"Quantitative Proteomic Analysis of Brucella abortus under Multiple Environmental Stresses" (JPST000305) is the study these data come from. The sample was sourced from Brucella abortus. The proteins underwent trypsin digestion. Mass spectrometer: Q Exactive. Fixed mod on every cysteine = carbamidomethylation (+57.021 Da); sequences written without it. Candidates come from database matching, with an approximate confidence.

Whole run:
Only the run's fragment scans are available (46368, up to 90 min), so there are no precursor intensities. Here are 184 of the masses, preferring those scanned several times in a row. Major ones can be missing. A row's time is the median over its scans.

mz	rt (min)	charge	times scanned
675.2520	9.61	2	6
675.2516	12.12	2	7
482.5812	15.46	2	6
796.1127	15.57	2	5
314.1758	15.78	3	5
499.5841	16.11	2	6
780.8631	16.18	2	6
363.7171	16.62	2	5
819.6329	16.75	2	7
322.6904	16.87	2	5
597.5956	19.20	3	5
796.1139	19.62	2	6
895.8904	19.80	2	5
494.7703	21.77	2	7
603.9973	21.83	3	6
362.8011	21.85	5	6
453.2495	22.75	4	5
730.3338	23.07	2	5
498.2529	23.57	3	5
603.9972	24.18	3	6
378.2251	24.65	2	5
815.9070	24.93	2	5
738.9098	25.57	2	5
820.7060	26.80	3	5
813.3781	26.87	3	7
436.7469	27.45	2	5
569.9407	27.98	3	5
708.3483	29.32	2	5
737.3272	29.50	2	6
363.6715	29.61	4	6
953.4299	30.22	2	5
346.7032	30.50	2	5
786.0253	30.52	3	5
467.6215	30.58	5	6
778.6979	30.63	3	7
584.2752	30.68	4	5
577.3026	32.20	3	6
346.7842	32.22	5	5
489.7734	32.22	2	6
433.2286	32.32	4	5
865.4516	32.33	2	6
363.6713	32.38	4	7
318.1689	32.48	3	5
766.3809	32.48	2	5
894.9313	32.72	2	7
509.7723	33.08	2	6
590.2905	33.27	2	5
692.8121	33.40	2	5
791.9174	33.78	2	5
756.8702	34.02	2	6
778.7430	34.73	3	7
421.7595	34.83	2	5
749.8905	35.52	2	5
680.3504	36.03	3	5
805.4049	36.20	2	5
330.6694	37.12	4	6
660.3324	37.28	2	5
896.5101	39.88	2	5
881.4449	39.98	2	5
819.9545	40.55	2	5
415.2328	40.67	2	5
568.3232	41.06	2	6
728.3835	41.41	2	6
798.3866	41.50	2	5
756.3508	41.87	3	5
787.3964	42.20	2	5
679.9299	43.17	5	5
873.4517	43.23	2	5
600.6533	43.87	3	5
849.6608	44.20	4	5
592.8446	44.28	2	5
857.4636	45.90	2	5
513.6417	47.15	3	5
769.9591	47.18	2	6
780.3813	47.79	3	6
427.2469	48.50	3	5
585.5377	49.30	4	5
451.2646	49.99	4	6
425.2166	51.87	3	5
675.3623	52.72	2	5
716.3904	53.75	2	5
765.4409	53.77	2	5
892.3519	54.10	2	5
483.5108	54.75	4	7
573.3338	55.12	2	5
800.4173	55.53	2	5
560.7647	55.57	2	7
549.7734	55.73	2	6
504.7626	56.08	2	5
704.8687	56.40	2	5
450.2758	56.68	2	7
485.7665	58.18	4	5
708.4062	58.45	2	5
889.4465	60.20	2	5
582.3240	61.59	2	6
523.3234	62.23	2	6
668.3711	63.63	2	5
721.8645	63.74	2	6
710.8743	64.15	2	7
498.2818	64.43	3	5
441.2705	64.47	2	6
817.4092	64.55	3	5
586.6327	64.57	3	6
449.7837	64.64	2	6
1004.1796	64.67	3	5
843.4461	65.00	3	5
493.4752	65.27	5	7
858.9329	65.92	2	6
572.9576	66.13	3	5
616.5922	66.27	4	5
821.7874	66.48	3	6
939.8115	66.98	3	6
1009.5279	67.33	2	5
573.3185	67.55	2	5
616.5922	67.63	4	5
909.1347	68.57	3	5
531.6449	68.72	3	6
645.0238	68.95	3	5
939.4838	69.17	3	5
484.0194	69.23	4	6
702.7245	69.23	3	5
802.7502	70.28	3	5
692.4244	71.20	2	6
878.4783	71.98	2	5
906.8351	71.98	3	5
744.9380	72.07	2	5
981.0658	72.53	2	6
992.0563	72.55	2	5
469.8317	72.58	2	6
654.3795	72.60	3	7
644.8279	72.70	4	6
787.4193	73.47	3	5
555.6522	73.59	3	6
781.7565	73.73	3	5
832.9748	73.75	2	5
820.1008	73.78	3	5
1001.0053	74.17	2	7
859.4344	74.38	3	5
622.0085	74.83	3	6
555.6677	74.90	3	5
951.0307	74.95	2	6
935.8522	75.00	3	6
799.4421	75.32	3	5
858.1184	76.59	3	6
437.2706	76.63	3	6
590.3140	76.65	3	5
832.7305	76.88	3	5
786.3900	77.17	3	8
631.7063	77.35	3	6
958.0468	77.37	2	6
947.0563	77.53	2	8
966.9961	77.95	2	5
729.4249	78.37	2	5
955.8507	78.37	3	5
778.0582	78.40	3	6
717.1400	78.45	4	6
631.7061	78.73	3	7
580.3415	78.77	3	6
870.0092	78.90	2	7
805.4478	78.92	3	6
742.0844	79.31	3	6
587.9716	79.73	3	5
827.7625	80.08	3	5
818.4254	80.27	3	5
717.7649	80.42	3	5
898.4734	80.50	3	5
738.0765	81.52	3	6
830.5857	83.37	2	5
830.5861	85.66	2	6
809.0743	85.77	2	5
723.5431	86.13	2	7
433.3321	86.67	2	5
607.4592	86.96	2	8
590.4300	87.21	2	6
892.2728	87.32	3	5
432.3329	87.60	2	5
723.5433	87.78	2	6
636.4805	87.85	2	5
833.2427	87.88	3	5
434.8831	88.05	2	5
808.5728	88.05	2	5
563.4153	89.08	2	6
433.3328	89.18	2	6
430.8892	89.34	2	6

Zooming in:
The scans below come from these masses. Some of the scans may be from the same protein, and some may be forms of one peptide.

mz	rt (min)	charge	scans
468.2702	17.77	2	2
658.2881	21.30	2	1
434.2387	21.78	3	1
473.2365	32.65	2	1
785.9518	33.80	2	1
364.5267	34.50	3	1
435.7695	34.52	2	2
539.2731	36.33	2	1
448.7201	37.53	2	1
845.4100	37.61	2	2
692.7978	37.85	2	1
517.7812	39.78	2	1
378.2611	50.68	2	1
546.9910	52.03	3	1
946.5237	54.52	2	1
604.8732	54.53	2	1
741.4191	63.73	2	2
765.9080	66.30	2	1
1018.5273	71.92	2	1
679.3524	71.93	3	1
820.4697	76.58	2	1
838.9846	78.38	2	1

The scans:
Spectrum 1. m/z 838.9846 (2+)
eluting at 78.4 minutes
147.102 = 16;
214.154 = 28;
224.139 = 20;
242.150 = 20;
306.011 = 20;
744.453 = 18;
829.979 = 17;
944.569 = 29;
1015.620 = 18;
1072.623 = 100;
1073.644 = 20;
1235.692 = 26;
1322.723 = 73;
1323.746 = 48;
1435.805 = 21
Peak labels:
mz,ion
744.453,y6
944.569,y8 +TV
1015.620,y9 +A
1072.623,y10 +G
1235.692,y11 +Y
1322.723,y12 +S
1435.805,y13 +L
242.150,b2 +QL
224.139,b2-H2O
214.154,a2
829.979,prec-H2O++
Candidate sequences:
  QLLSYGATVLLETLR	99%
From: exopolyphosphatase (BruAb1_0766, Q57E00)

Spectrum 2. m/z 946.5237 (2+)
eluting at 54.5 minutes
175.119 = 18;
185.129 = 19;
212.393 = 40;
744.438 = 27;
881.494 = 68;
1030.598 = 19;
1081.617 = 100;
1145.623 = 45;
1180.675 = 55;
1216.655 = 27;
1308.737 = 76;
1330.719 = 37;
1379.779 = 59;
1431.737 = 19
Peak labels:
mz,ion
175.119,y1 +R
744.438,y8
881.494,y9 +H
1081.617,y11 +SI
1180.675,y12 +V
1308.737,y14 +GA
1379.779,y15 +A
185.129,b2 +AL
Candidate sequences:
  ALAEQAGAVSIHALATAAAR	90%
From: exopolyphosphatase (BruAb1_0766, Q57E00)

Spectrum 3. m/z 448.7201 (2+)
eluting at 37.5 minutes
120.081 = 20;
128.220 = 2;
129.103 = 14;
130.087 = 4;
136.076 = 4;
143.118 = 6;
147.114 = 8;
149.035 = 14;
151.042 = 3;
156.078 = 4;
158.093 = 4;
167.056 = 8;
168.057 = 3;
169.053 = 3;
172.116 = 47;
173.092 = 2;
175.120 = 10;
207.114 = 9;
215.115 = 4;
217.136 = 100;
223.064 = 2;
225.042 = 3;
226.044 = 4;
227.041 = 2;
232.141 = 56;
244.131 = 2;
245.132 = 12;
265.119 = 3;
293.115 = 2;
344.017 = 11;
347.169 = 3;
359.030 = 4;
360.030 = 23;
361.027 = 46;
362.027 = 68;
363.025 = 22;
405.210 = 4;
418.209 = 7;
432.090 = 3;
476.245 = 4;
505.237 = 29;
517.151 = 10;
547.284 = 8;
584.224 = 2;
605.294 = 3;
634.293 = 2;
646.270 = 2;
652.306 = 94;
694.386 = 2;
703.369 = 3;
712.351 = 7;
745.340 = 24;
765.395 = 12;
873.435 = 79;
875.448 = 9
Peak labels:
mz,ion
175.120,y1 +R
232.141,y2 +G
347.169,y3 +D
418.209,y4 +A
505.237,y5 +S
652.306,y6 +F
765.395,y7 +I
245.132,b2 +MI
158.093,y1-NH3
215.115,y2-NH3
634.293,y6-H2O
217.136,a2
120.081,immonium F
Candidate sequences:
  MIFSADGR	99%
From: Ribonuclease R (rnr, Q578A4)
Looks chimeric with: TAAEGLVGVAASGNK, charge 3, m/z 448.91; its peaks: y1 147.114, b2 173.092, b3 244.131, y4 405.210, y5 476.245, y6 547.284

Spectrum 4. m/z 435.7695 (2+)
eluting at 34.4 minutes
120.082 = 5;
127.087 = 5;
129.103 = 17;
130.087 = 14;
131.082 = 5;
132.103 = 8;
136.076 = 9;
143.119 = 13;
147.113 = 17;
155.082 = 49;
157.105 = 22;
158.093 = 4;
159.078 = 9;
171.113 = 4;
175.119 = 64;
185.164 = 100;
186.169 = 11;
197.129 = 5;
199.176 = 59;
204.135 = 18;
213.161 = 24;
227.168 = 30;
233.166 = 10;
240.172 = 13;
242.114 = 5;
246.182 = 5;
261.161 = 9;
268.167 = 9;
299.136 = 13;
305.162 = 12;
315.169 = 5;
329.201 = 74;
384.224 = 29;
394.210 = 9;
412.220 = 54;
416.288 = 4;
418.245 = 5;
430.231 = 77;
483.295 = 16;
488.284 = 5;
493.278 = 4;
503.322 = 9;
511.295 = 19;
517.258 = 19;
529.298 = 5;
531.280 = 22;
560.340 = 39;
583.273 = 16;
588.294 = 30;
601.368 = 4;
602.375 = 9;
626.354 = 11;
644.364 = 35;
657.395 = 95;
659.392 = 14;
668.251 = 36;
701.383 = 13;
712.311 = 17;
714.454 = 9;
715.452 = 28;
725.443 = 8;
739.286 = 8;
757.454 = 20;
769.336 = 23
Peak labels:
mz,ion
147.113,y1 +K
204.135,y2 +G
430.231,y4 +PE
531.280,y5 +T
644.364,y6 +L
757.454,y7 +L
129.103,y1-H2O
130.087,y1-NH3
315.169,y3-H2O
412.220,y4-H2O
626.354,y6-H2O
Candidate sequences:
  ILLTPEGK	99%
From: Ribonuclease R (rnr, Q578A4)

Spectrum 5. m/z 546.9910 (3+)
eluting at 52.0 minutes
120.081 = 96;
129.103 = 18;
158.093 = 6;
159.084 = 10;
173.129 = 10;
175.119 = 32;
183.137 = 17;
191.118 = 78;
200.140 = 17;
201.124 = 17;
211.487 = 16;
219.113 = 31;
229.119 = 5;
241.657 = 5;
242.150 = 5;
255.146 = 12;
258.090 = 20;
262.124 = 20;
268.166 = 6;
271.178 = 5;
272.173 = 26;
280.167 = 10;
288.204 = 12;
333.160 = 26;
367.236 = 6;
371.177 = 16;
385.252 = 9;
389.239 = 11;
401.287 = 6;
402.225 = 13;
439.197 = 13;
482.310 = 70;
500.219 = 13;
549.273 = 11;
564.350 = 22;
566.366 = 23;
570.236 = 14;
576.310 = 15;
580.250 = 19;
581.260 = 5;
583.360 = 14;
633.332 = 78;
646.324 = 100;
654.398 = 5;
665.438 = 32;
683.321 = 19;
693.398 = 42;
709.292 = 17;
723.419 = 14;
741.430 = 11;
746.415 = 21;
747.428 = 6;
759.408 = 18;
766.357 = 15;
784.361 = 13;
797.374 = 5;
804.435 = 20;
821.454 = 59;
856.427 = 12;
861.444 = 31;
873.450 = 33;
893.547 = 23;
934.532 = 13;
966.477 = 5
Peak labels:
mz,ion
175.119,y1 +R
288.204,y2 +I
576.310,y5 +SNS
633.332,y6 +G
746.415,y7 +I
861.444,y8 +D
566.366,b6
665.438,b7 +V
893.547,b9 +ID
158.093,y1-NH3
271.178,y2-NH3
268.166,int PVA
367.236,int PVAV
Candidate sequences:
  GLKPVAVIDIGSNSIR	99%
From: exopolyphosphatase (BruAb1_0766, Q57E00)

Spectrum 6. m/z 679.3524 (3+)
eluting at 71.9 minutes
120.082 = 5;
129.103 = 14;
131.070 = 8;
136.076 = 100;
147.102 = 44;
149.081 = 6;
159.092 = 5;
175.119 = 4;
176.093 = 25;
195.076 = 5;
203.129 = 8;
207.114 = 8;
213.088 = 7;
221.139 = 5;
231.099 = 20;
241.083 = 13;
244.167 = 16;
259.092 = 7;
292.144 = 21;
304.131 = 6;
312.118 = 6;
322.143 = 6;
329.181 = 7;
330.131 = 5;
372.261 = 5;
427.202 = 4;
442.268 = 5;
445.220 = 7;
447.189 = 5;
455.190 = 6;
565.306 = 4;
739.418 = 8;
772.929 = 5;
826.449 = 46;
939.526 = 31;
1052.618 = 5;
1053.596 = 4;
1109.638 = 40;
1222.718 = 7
Peak labels:
mz,ion
244.167,y2 +PK
372.261,y3 +K
739.418,y6 +GFY
826.449,y7 +S
939.526,y8 +I
1052.618,y9 +I
1109.638,y10 +G
1222.718,y11 +L
259.092,b2 +EE
330.131,b3 +A
129.103,y1-H2O
241.083,b2-H2O
312.118,b3-H2O
231.099,a2
304.131,int YSA-H2O
322.143,int YSA
329.181,int SALG
120.082,immonium F
136.076,immonium Y
Candidate sequences:
  EEAYYSALGIISGFYKPK	99%
From: exopolyphosphatase (BruAb1_0766, Q57E00)

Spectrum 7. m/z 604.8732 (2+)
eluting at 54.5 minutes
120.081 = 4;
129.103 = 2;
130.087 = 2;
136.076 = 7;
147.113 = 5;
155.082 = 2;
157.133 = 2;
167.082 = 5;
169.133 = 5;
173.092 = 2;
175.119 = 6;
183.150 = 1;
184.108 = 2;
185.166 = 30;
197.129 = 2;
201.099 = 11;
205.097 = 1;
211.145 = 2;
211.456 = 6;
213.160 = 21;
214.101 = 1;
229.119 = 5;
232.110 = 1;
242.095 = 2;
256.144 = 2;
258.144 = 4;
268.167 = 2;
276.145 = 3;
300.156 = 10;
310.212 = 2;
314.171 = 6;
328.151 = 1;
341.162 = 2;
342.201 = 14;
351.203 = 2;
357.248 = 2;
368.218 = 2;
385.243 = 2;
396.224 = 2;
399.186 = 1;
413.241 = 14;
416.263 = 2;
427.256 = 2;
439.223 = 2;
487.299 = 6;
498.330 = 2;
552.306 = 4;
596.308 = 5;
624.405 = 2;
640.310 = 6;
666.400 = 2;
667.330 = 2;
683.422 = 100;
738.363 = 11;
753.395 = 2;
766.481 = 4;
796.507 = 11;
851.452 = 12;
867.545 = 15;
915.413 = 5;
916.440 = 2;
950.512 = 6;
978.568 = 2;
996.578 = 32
Peak labels:
mz,ion
175.119,y1 +R
416.263,y4 +GAL
487.299,y5 +A
683.422,y7 +PV
796.507,y8 +L
867.545,y9 +A
996.578,y10 +E
213.160,b2 +LV
342.201,b3 +E
413.241,b4 +A
666.400,y7-NH3
978.568,y10-H2O
185.166,a2
385.243,a4
169.133,int PV-CO
183.150,int LP-CO
197.129,int PV
211.145,int LP
229.119,int VE
268.167,int PVA
300.156,int VEA
310.212,int LPV
314.171,int EAL
396.224,int PVAGA
Candidate sequences:
  LVEALPVAGALR	99%
From: Ribonuclease R (rnr, Q578A4)

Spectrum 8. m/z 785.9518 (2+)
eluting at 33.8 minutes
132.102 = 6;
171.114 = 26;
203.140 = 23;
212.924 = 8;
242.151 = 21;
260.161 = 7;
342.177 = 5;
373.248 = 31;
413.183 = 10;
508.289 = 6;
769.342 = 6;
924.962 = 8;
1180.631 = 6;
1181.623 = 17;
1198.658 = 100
Peak labels: none made
Candidate sequences: no peptide assigned

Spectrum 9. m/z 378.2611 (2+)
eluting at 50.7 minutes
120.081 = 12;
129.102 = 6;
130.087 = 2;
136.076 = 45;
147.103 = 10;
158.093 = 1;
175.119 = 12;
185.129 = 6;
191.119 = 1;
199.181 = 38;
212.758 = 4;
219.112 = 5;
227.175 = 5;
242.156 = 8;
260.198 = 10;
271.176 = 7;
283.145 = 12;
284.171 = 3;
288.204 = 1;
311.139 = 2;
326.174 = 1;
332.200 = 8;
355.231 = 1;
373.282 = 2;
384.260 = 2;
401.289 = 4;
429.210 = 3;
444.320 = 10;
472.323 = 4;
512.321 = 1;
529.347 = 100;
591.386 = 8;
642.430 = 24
Peak labels:
mz,ion
175.119,y1 +R
288.204,y2 +L
401.289,y3 +L
472.323,y4 +A
529.347,y5 +G
642.430,y6 +L
227.175,b2 +LL
355.231,b4 +GA
158.093,y1-NH3
271.176,y2-NH3
384.260,y3-NH3
512.321,y5-NH3
199.181,a2
185.129,int AL
Candidate sequences:
  LLGALLR	99%
From: exopolyphosphatase (BruAb1_0766, Q57E00)

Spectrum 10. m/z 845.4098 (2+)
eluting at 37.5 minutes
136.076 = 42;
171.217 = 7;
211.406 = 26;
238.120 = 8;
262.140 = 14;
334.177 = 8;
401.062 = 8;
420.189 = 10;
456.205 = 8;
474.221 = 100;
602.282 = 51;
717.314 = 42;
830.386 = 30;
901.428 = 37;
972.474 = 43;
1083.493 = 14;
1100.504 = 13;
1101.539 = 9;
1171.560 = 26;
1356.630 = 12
Peak labels:
mz,ion
262.140,y2 +DK
474.221,y4 +PD
602.282,y6 +GA
717.314,y7 +D
830.386,y8 +I
901.428,y9 +A
972.474,y10 +A
1100.504,y11 +Q
1171.560,y12 +A
1356.630,y14 +GQ
334.177,b3 +VAY
456.205,y4-H2O
1083.493,y11-NH3
420.189,int AYGQ
136.076,immonium Y
Candidate sequences:
  VAYGQAQAAIDGAPDDK	99%
From: Ribonuclease R (rnr, Q578A4)

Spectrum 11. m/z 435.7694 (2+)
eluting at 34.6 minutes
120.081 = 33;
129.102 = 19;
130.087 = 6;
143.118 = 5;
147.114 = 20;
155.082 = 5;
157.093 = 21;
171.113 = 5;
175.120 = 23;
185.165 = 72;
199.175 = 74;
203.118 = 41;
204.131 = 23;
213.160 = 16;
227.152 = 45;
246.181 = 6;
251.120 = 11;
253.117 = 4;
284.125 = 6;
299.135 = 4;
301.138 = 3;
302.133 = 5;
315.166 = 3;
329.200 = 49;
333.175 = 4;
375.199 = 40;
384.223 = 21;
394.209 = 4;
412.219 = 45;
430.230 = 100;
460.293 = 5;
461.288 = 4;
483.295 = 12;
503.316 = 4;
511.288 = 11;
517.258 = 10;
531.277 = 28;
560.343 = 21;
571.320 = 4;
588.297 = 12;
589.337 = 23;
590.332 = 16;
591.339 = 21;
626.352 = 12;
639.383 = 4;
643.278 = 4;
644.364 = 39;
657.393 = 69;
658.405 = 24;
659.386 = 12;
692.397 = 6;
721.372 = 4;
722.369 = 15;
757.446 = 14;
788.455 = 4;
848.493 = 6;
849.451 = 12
Same precursor as scan 4 and at about the same time. The peaks in common include scan 4's y1, y2, y4, y5, y6 and y7.
Peak labels:
mz,ion
147.114,y1 +K
204.131,y2 +G
333.175,y3 +E
430.230,y4 +P
531.277,y5 +T
644.364,y6 +L
757.446,y7 +L
129.102,y1-H2O
130.087,y1-NH3
315.166,y3-H2O
412.219,y4-H2O
626.352,y6-H2O
284.125,int PEG
Candidate sequences:
  ILLTPEGK	99%
From: Ribonuclease R (rnr, Q578A4)

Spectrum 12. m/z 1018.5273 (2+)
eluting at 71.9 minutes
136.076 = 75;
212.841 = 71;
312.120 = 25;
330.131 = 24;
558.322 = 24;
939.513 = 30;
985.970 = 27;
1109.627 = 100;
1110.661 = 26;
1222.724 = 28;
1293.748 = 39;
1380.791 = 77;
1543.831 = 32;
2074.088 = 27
The same neutral mass as scan 6, at another charge and at about the same time. Recurring here: scan 6's b3, y8, y10 and y11.
Peak labels:
mz,ion
939.513,y8
1109.627,y10 +GI
1222.724,y11 +L
1293.748,y12 +A
1380.791,y13 +S
1543.831,y14 +Y
330.131,b3 +EEA
312.120,b3-H2O
136.076,immonium Y
Candidate sequences:
  EEAYYSALGIISGFYKPK	90%
From: exopolyphosphatase (BruAb1_0766, Q57E00)

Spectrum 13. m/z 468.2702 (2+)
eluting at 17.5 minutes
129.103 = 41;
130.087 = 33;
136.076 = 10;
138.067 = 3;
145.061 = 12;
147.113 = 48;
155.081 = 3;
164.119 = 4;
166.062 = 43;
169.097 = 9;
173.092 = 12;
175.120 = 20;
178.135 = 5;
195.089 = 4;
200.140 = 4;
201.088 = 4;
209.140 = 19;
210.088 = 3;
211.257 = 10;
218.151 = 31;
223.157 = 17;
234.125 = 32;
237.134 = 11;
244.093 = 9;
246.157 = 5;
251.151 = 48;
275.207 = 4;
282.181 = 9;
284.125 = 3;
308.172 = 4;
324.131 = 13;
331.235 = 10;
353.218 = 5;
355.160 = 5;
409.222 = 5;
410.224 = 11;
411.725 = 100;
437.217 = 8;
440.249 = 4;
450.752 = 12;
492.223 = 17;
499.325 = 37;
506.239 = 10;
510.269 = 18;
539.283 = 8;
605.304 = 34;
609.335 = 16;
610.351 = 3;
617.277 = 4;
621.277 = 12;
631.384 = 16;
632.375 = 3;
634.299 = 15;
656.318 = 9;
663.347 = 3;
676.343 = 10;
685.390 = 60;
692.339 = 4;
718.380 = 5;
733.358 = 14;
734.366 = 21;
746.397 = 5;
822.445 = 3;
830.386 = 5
Peak labels:
mz,ion
147.113,y1 +K
218.151,y2 +A
331.235,y3 +L
499.325,y5 +PA
685.390,y7 +GE
822.445,y8 +H
411.725,y8++
251.151,b2 +IH
308.172,b3 +G
437.217,b4 +E
605.304,b6 +PA
129.103,y1-H2O
130.087,y1-NH3
200.140,y2-H2O
610.351,y6-H2O
223.157,a2
409.222,a4
169.097,int PA
195.089,int HG
282.181,int PAL
284.125,int GEP
324.131,int HGE
353.218,int PALA
355.160,int GEPA
Candidate sequences:
  IHGEPALAK	99%
From: Ribonuclease R (rnr, Q578A4)

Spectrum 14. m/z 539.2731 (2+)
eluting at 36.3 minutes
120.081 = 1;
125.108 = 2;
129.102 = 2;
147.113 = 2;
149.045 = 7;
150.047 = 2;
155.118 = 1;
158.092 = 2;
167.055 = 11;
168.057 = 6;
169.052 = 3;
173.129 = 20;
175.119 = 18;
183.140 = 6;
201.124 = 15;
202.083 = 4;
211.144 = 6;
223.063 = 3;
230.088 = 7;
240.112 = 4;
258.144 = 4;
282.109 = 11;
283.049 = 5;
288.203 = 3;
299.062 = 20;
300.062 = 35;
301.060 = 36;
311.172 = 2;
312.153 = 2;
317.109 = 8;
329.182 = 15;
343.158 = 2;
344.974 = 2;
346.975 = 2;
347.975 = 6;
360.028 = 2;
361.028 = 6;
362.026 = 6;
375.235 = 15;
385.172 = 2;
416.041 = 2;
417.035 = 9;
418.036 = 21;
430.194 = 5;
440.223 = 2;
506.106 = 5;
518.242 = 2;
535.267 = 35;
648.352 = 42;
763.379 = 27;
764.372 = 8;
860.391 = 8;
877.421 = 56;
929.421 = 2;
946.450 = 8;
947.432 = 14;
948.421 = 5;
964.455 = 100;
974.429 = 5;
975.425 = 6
Peak labels:
mz,ion
175.119,y1 +R
288.203,y2 +L
375.235,y3 +S
535.267,y4 +C
648.352,y5 +L
763.379,y6 +D
877.421,y7 +N
964.455,y8 +S
201.124,b2 +IS
430.194,b4 +ND
158.092,y1-NH3
518.242,y4-NH3
860.391,y7-NH3
946.450,y8-H2O
947.432,y8-NH3
173.129,a2
202.083,int SN
317.109,int SND
Candidate sequences:
  ISNDLCSLR	99%
From: Ribonuclease R (rnr, Q578A4)

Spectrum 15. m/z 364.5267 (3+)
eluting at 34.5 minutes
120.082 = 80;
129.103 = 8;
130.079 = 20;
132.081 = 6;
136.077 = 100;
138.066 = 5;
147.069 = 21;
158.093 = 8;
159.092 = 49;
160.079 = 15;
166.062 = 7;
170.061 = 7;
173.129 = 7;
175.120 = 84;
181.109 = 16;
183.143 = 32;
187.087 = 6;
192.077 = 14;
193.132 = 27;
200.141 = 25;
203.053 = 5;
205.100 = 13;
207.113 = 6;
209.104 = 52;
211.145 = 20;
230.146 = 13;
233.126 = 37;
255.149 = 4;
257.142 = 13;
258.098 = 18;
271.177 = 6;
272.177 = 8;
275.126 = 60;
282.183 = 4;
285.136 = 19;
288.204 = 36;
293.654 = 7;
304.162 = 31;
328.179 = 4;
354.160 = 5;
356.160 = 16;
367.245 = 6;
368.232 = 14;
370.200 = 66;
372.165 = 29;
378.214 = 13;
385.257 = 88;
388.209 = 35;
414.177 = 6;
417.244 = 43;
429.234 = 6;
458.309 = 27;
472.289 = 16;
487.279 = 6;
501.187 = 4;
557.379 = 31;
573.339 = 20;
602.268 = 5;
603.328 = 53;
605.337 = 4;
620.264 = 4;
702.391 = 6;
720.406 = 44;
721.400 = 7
Peak labels:
mz,ion
175.120,y1 +R
288.204,y2 +I
385.257,y3 +P
193.132,y3++
472.289,y4 +S
573.339,y5 +T
720.406,y6 +F
429.234,y7++ +H
372.165,b3 +YAH
354.160,b6++ +FTS
158.093,y1-NH3
271.177,y2-NH3
367.245,y3-H2O
368.232,y3-NH3
702.391,y6-H2O
602.268,b5-H2O
207.113,a2
181.109,int AH-CO
209.104,int AH
211.145,int PI
257.142,int HF-CO
285.136,int HF
120.082,immonium F
136.077,immonium Y
Candidate sequences:
  YAHFTSPIR	99%
From: Ribonuclease R (rnr, Q578A4)
Looks chimeric with: HHLVWIER, charge 3, m/z 363.87; its peaks: b2 275.126, y2 304.162, b3 388.209, y3 417.244, b4 487.279, y4 603.328

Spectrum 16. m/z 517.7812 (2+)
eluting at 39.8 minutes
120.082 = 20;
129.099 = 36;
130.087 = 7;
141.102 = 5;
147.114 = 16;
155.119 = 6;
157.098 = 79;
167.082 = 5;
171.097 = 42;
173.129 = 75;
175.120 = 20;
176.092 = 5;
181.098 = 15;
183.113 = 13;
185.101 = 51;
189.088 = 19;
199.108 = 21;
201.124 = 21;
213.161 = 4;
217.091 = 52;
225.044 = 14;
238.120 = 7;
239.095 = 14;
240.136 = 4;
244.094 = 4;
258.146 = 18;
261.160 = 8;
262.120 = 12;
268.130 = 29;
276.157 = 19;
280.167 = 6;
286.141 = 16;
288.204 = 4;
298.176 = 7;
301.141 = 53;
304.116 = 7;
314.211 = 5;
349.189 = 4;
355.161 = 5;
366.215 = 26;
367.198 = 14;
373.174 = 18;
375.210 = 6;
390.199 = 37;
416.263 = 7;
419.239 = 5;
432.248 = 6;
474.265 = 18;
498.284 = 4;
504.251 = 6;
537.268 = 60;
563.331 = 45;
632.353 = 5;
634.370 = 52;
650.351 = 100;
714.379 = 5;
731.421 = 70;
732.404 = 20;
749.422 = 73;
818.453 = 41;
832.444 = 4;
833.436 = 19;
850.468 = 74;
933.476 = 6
Peak labels:
mz,ion
147.114,y1 +K
276.157,y2 +E
390.199,y3 +N
537.268,y4 +F
650.351,y5 +L
749.422,y6 +V
375.210,y6++
850.468,y7 +T
474.265,y8++ +P
286.141,b3 +SPT
130.087,y1-NH3
373.174,y3-NH3
732.404,y6-NH3
833.436,y7-NH3
167.082,b2-H2O
268.130,b3-H2O
367.198,b4-H2O
157.098,a2
258.146,a3
173.129,int TV-CO
181.098,int PT-H2O
183.113,int TV-H2O
199.108,int PT
201.124,int TV
213.161,int VL
244.094,int NE
261.160,int LF
262.120,int FN
280.167,int PTV-H2O
298.176,int PTV
314.211,int TVL
120.082,immonium F
Candidate sequences:
  SPTVLFNEK	99%
From: exopolyphosphatase (BruAb1_0766, Q57E00)
Looks chimeric with: TDSPAFQLR, charge 2, m/z 517.77; its peaks: y1 175.120, y2 288.204, b3 304.116, y3 416.263, y4 563.331, y5 634.370, y6 731.421, y7 818.453, y8 933.476

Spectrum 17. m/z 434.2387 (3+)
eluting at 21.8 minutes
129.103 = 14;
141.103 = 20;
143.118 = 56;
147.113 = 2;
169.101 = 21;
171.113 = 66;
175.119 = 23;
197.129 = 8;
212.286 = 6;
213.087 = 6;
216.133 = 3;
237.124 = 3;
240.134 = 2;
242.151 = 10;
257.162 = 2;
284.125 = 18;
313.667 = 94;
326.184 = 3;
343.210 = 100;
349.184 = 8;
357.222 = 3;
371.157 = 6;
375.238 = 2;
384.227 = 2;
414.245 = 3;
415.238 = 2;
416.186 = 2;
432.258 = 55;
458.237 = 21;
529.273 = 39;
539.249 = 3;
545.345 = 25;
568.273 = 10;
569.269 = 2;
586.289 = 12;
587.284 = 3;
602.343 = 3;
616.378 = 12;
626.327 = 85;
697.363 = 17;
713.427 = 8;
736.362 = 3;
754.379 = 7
Peak labels: none made
Candidate sequences: none found
Seems to contain ions of: SKPDASPAIGTVR, charge 3, m/z 433.57; its peaks: y1 175.119, b2 216.133, y3 375.238, y4 432.258, y5 545.345, y6 616.378, y7 713.427

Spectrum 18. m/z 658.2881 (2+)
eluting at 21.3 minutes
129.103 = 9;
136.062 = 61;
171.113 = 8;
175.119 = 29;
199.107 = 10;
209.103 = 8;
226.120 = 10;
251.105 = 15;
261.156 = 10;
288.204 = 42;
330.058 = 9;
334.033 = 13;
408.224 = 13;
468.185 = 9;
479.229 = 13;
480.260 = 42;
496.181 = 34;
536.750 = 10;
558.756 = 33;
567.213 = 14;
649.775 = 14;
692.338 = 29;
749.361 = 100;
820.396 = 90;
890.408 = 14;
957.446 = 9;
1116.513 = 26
Peak labels:
mz,ion
175.119,y1 +R
480.260,y4 +FSA
692.338,y6 +PD
749.361,y7 +G
820.396,y8 +A
957.446,y9 +H
479.229,y9++
536.750,y10++ +D
496.181,b4
567.213,b5 +A
468.185,a4
649.775,prec-NH3++
209.103,int HA
226.120,int AGP
Candidate sequences:
  NEDHAGPDFSAR	99%
From: Ribonuclease R (rnr, Q578A4)

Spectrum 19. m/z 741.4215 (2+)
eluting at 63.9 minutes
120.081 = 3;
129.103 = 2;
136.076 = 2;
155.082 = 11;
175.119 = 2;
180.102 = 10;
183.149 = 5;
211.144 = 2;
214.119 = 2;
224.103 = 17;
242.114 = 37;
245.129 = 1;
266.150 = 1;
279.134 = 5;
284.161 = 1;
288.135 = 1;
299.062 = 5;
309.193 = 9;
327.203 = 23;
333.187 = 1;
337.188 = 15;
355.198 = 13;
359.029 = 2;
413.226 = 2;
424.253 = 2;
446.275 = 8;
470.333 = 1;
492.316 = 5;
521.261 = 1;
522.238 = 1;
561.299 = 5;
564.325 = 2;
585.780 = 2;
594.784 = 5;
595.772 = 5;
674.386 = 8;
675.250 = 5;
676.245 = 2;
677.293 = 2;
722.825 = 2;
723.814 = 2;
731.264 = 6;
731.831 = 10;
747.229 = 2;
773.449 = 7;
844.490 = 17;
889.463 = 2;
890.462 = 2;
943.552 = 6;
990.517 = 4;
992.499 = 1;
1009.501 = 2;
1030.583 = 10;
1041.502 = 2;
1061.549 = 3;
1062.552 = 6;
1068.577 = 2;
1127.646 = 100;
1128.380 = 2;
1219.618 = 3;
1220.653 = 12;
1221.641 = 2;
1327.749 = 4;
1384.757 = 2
Peak labels:
mz,ion
175.119,y1 +R
333.187,y3 +TG
446.275,y4 +I
561.299,y5 +D
674.386,y6 +L
773.449,y7 +V
844.490,y8 +A
943.552,y9 +V
1030.583,y10 +S
1127.646,y11 +P
564.325,y11++
1327.749,y13 +SL
1384.757,y14 +G
155.082,b2 +PG
242.114,b3 +S
355.198,b4 +L
224.103,b3-H2O
337.188,b4-H2O
214.119,a3
327.203,a4
183.149,int LP-CO
211.144,int LP
266.150,int PSV-H2O
284.161,int PSV
Candidate sequences:
  PGSLPSVAVLDITGR	99%
From: Ribonuclease R (rnr, Q578A4)

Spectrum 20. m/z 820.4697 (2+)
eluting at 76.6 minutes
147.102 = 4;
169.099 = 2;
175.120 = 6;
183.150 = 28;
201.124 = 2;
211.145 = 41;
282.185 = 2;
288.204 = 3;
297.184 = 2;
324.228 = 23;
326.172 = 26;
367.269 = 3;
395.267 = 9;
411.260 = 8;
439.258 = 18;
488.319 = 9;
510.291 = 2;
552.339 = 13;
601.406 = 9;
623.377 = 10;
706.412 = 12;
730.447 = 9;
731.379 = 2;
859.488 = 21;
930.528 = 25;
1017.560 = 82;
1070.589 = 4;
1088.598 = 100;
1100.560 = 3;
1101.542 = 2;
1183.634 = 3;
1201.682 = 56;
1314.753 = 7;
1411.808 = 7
Peak labels:
mz,ion
175.120,y1 +R
288.204,y2 +L
488.319,y4 +SI
601.406,y5 +L
730.447,y6 +E
859.488,y7 +E
930.528,y8 +A
1017.560,y9 +S
1088.598,y10 +A
1201.682,y11 +L
1314.753,y12 +L
1411.808,y13 +P
706.412,y13++
326.172,b3 +LDP
439.258,b4 +L
552.339,b5 +L
623.377,b6 +A
1070.589,y10-H2O
201.124,a2
411.260,a4
183.150,int PL-CO
211.145,int PL
324.228,int PLL
395.267,int PLLA
Candidate sequences:
  LDPLLASAEELSILR	99%
From: exopolyphosphatase (BruAb1_0766, Q57E00)

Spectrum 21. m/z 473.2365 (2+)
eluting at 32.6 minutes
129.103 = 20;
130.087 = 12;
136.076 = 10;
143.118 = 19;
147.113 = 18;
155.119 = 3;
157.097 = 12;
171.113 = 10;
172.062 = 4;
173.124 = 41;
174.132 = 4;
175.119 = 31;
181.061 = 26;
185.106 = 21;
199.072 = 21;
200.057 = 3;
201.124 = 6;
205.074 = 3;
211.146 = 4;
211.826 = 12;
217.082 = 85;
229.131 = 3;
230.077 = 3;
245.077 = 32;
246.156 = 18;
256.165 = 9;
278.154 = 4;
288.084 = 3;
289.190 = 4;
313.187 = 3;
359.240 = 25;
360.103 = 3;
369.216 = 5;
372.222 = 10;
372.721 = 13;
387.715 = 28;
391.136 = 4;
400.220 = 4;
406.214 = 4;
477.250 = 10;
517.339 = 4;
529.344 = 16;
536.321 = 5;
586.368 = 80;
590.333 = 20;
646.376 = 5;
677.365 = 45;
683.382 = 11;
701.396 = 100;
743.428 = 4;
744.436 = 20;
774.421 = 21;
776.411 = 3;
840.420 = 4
Peak labels:
mz,ion
175.119,y1 +R
246.156,y2 +A
359.240,y3 +L
529.344,y5 +GL
586.368,y6 +G
701.396,y7 +D
245.077,b2 +DE
360.103,b3 +D
229.131,y2-NH3
683.382,y7-H2O
217.082,a2
143.118,int GL-CO
171.113,int GL
230.077,int DGG
Candidate sequences:
  DEDGGLLAR	99%
From: Ribonuclease R (rnr, Q578A4)

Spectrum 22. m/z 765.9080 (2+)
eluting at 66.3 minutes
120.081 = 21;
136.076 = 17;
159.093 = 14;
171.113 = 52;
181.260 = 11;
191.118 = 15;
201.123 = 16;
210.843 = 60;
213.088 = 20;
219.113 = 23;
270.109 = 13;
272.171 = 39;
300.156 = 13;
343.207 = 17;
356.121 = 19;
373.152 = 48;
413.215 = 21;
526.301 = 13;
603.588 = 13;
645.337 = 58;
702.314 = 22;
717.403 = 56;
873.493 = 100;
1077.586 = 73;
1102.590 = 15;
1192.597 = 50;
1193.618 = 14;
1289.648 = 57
Peak labels:
mz,ion
272.171,y2 +PR
343.207,y3 +A
717.403,y6 +NFL
873.493,y8 +GV
1077.586,y10 +GF
1192.597,y11 +D
1289.648,y12 +P
645.337,y12++
171.113,b2 +IG
213.088,int PD
270.109,int PDG
120.081,immonium F
Candidate sequences:
  IGAPDGFGVNFLAPR	99%
From: Transcriptional regulator, LysR family (BruAb1_1812, Q57B57)

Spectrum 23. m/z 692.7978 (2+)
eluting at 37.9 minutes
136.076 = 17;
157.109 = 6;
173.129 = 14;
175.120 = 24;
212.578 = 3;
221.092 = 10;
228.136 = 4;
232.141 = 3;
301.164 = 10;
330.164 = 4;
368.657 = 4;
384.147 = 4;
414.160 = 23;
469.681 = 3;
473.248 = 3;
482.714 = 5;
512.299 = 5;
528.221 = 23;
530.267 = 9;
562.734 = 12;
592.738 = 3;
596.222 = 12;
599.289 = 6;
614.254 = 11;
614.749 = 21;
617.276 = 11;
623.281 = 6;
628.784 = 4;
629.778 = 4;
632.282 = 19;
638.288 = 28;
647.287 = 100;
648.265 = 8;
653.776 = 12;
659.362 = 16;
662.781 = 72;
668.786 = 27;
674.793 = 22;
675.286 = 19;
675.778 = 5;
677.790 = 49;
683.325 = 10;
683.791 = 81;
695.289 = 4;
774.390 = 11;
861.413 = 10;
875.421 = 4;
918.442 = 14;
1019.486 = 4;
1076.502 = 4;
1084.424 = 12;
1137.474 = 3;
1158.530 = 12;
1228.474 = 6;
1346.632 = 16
Peak labels: none made
Candidate sequences: no peptide assigned

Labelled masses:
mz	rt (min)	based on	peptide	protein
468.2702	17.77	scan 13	IHGEPALAK	rnr
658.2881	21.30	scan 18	NEDHAGPDFSAR	rnr
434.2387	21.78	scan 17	unknown	-
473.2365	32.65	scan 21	DEDGGLLAR	rnr
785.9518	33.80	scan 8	unknown	-
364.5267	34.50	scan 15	YAHFTSPIR	rnr
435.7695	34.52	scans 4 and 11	ILLTPEGK	rnr
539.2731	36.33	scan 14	ISNDLCSLR	rnr
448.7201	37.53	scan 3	MIFSADGR	rnr
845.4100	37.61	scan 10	VAYGQAQAAIDGAPDDK	rnr
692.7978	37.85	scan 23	unknown	-
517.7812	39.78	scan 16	SPTVLFNEK	exopolyphosphatase (Q57E00)
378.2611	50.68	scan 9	LLGALLR	exopolyphosphatase (Q57E00)
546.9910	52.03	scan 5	GLKPVAVIDIGSNSIR	exopolyphosphatase (Q57E00)
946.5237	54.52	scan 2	ALAEQAGAVSIHALATAAAR	exopolyphosphatase (Q57E00)
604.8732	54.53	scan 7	LVEALPVAGALR	rnr
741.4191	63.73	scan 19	PGSLPSVAVLDITGR	rnr
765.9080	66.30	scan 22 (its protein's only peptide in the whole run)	IGAPDGFGVNFLAPR	Transcriptional regulator, LysR family (Q57B57) (rests on one peptide)
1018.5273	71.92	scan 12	EEAYYSALGIISGFYKPK	exopolyphosphatase (Q57E00)
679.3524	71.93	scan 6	EEAYYSALGIISGFYKPK	exopolyphosphatase (Q57E00)
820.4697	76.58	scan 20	LDPLLASAEELSILR	exopolyphosphatase (Q57E00)
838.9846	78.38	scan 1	QLLSYGATVLLETLR	exopolyphosphatase (Q57E00)

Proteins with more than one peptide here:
- Scans 1, 2, 5, 6, 9, 12, 16 and 20: 7 peptides of exopolyphosphatase (BruAb1_0766, Q57E00). These scans cover residues 12-27, 37-45, 77-96, 123-140, 269-283, 313-327 and 436-442 of its 512 residues.
- Scans 3, 4, 7, 10, 11, 13, 14, 15, 18, 19 and 21: 10 peptides of Ribonuclease R (rnr, Q578A4). These scans cover residues 91-114, 159-170, 366-374, 386-393, 410-426, 464-471, 513-521, 591-599 and 730-741 of its 783 residues.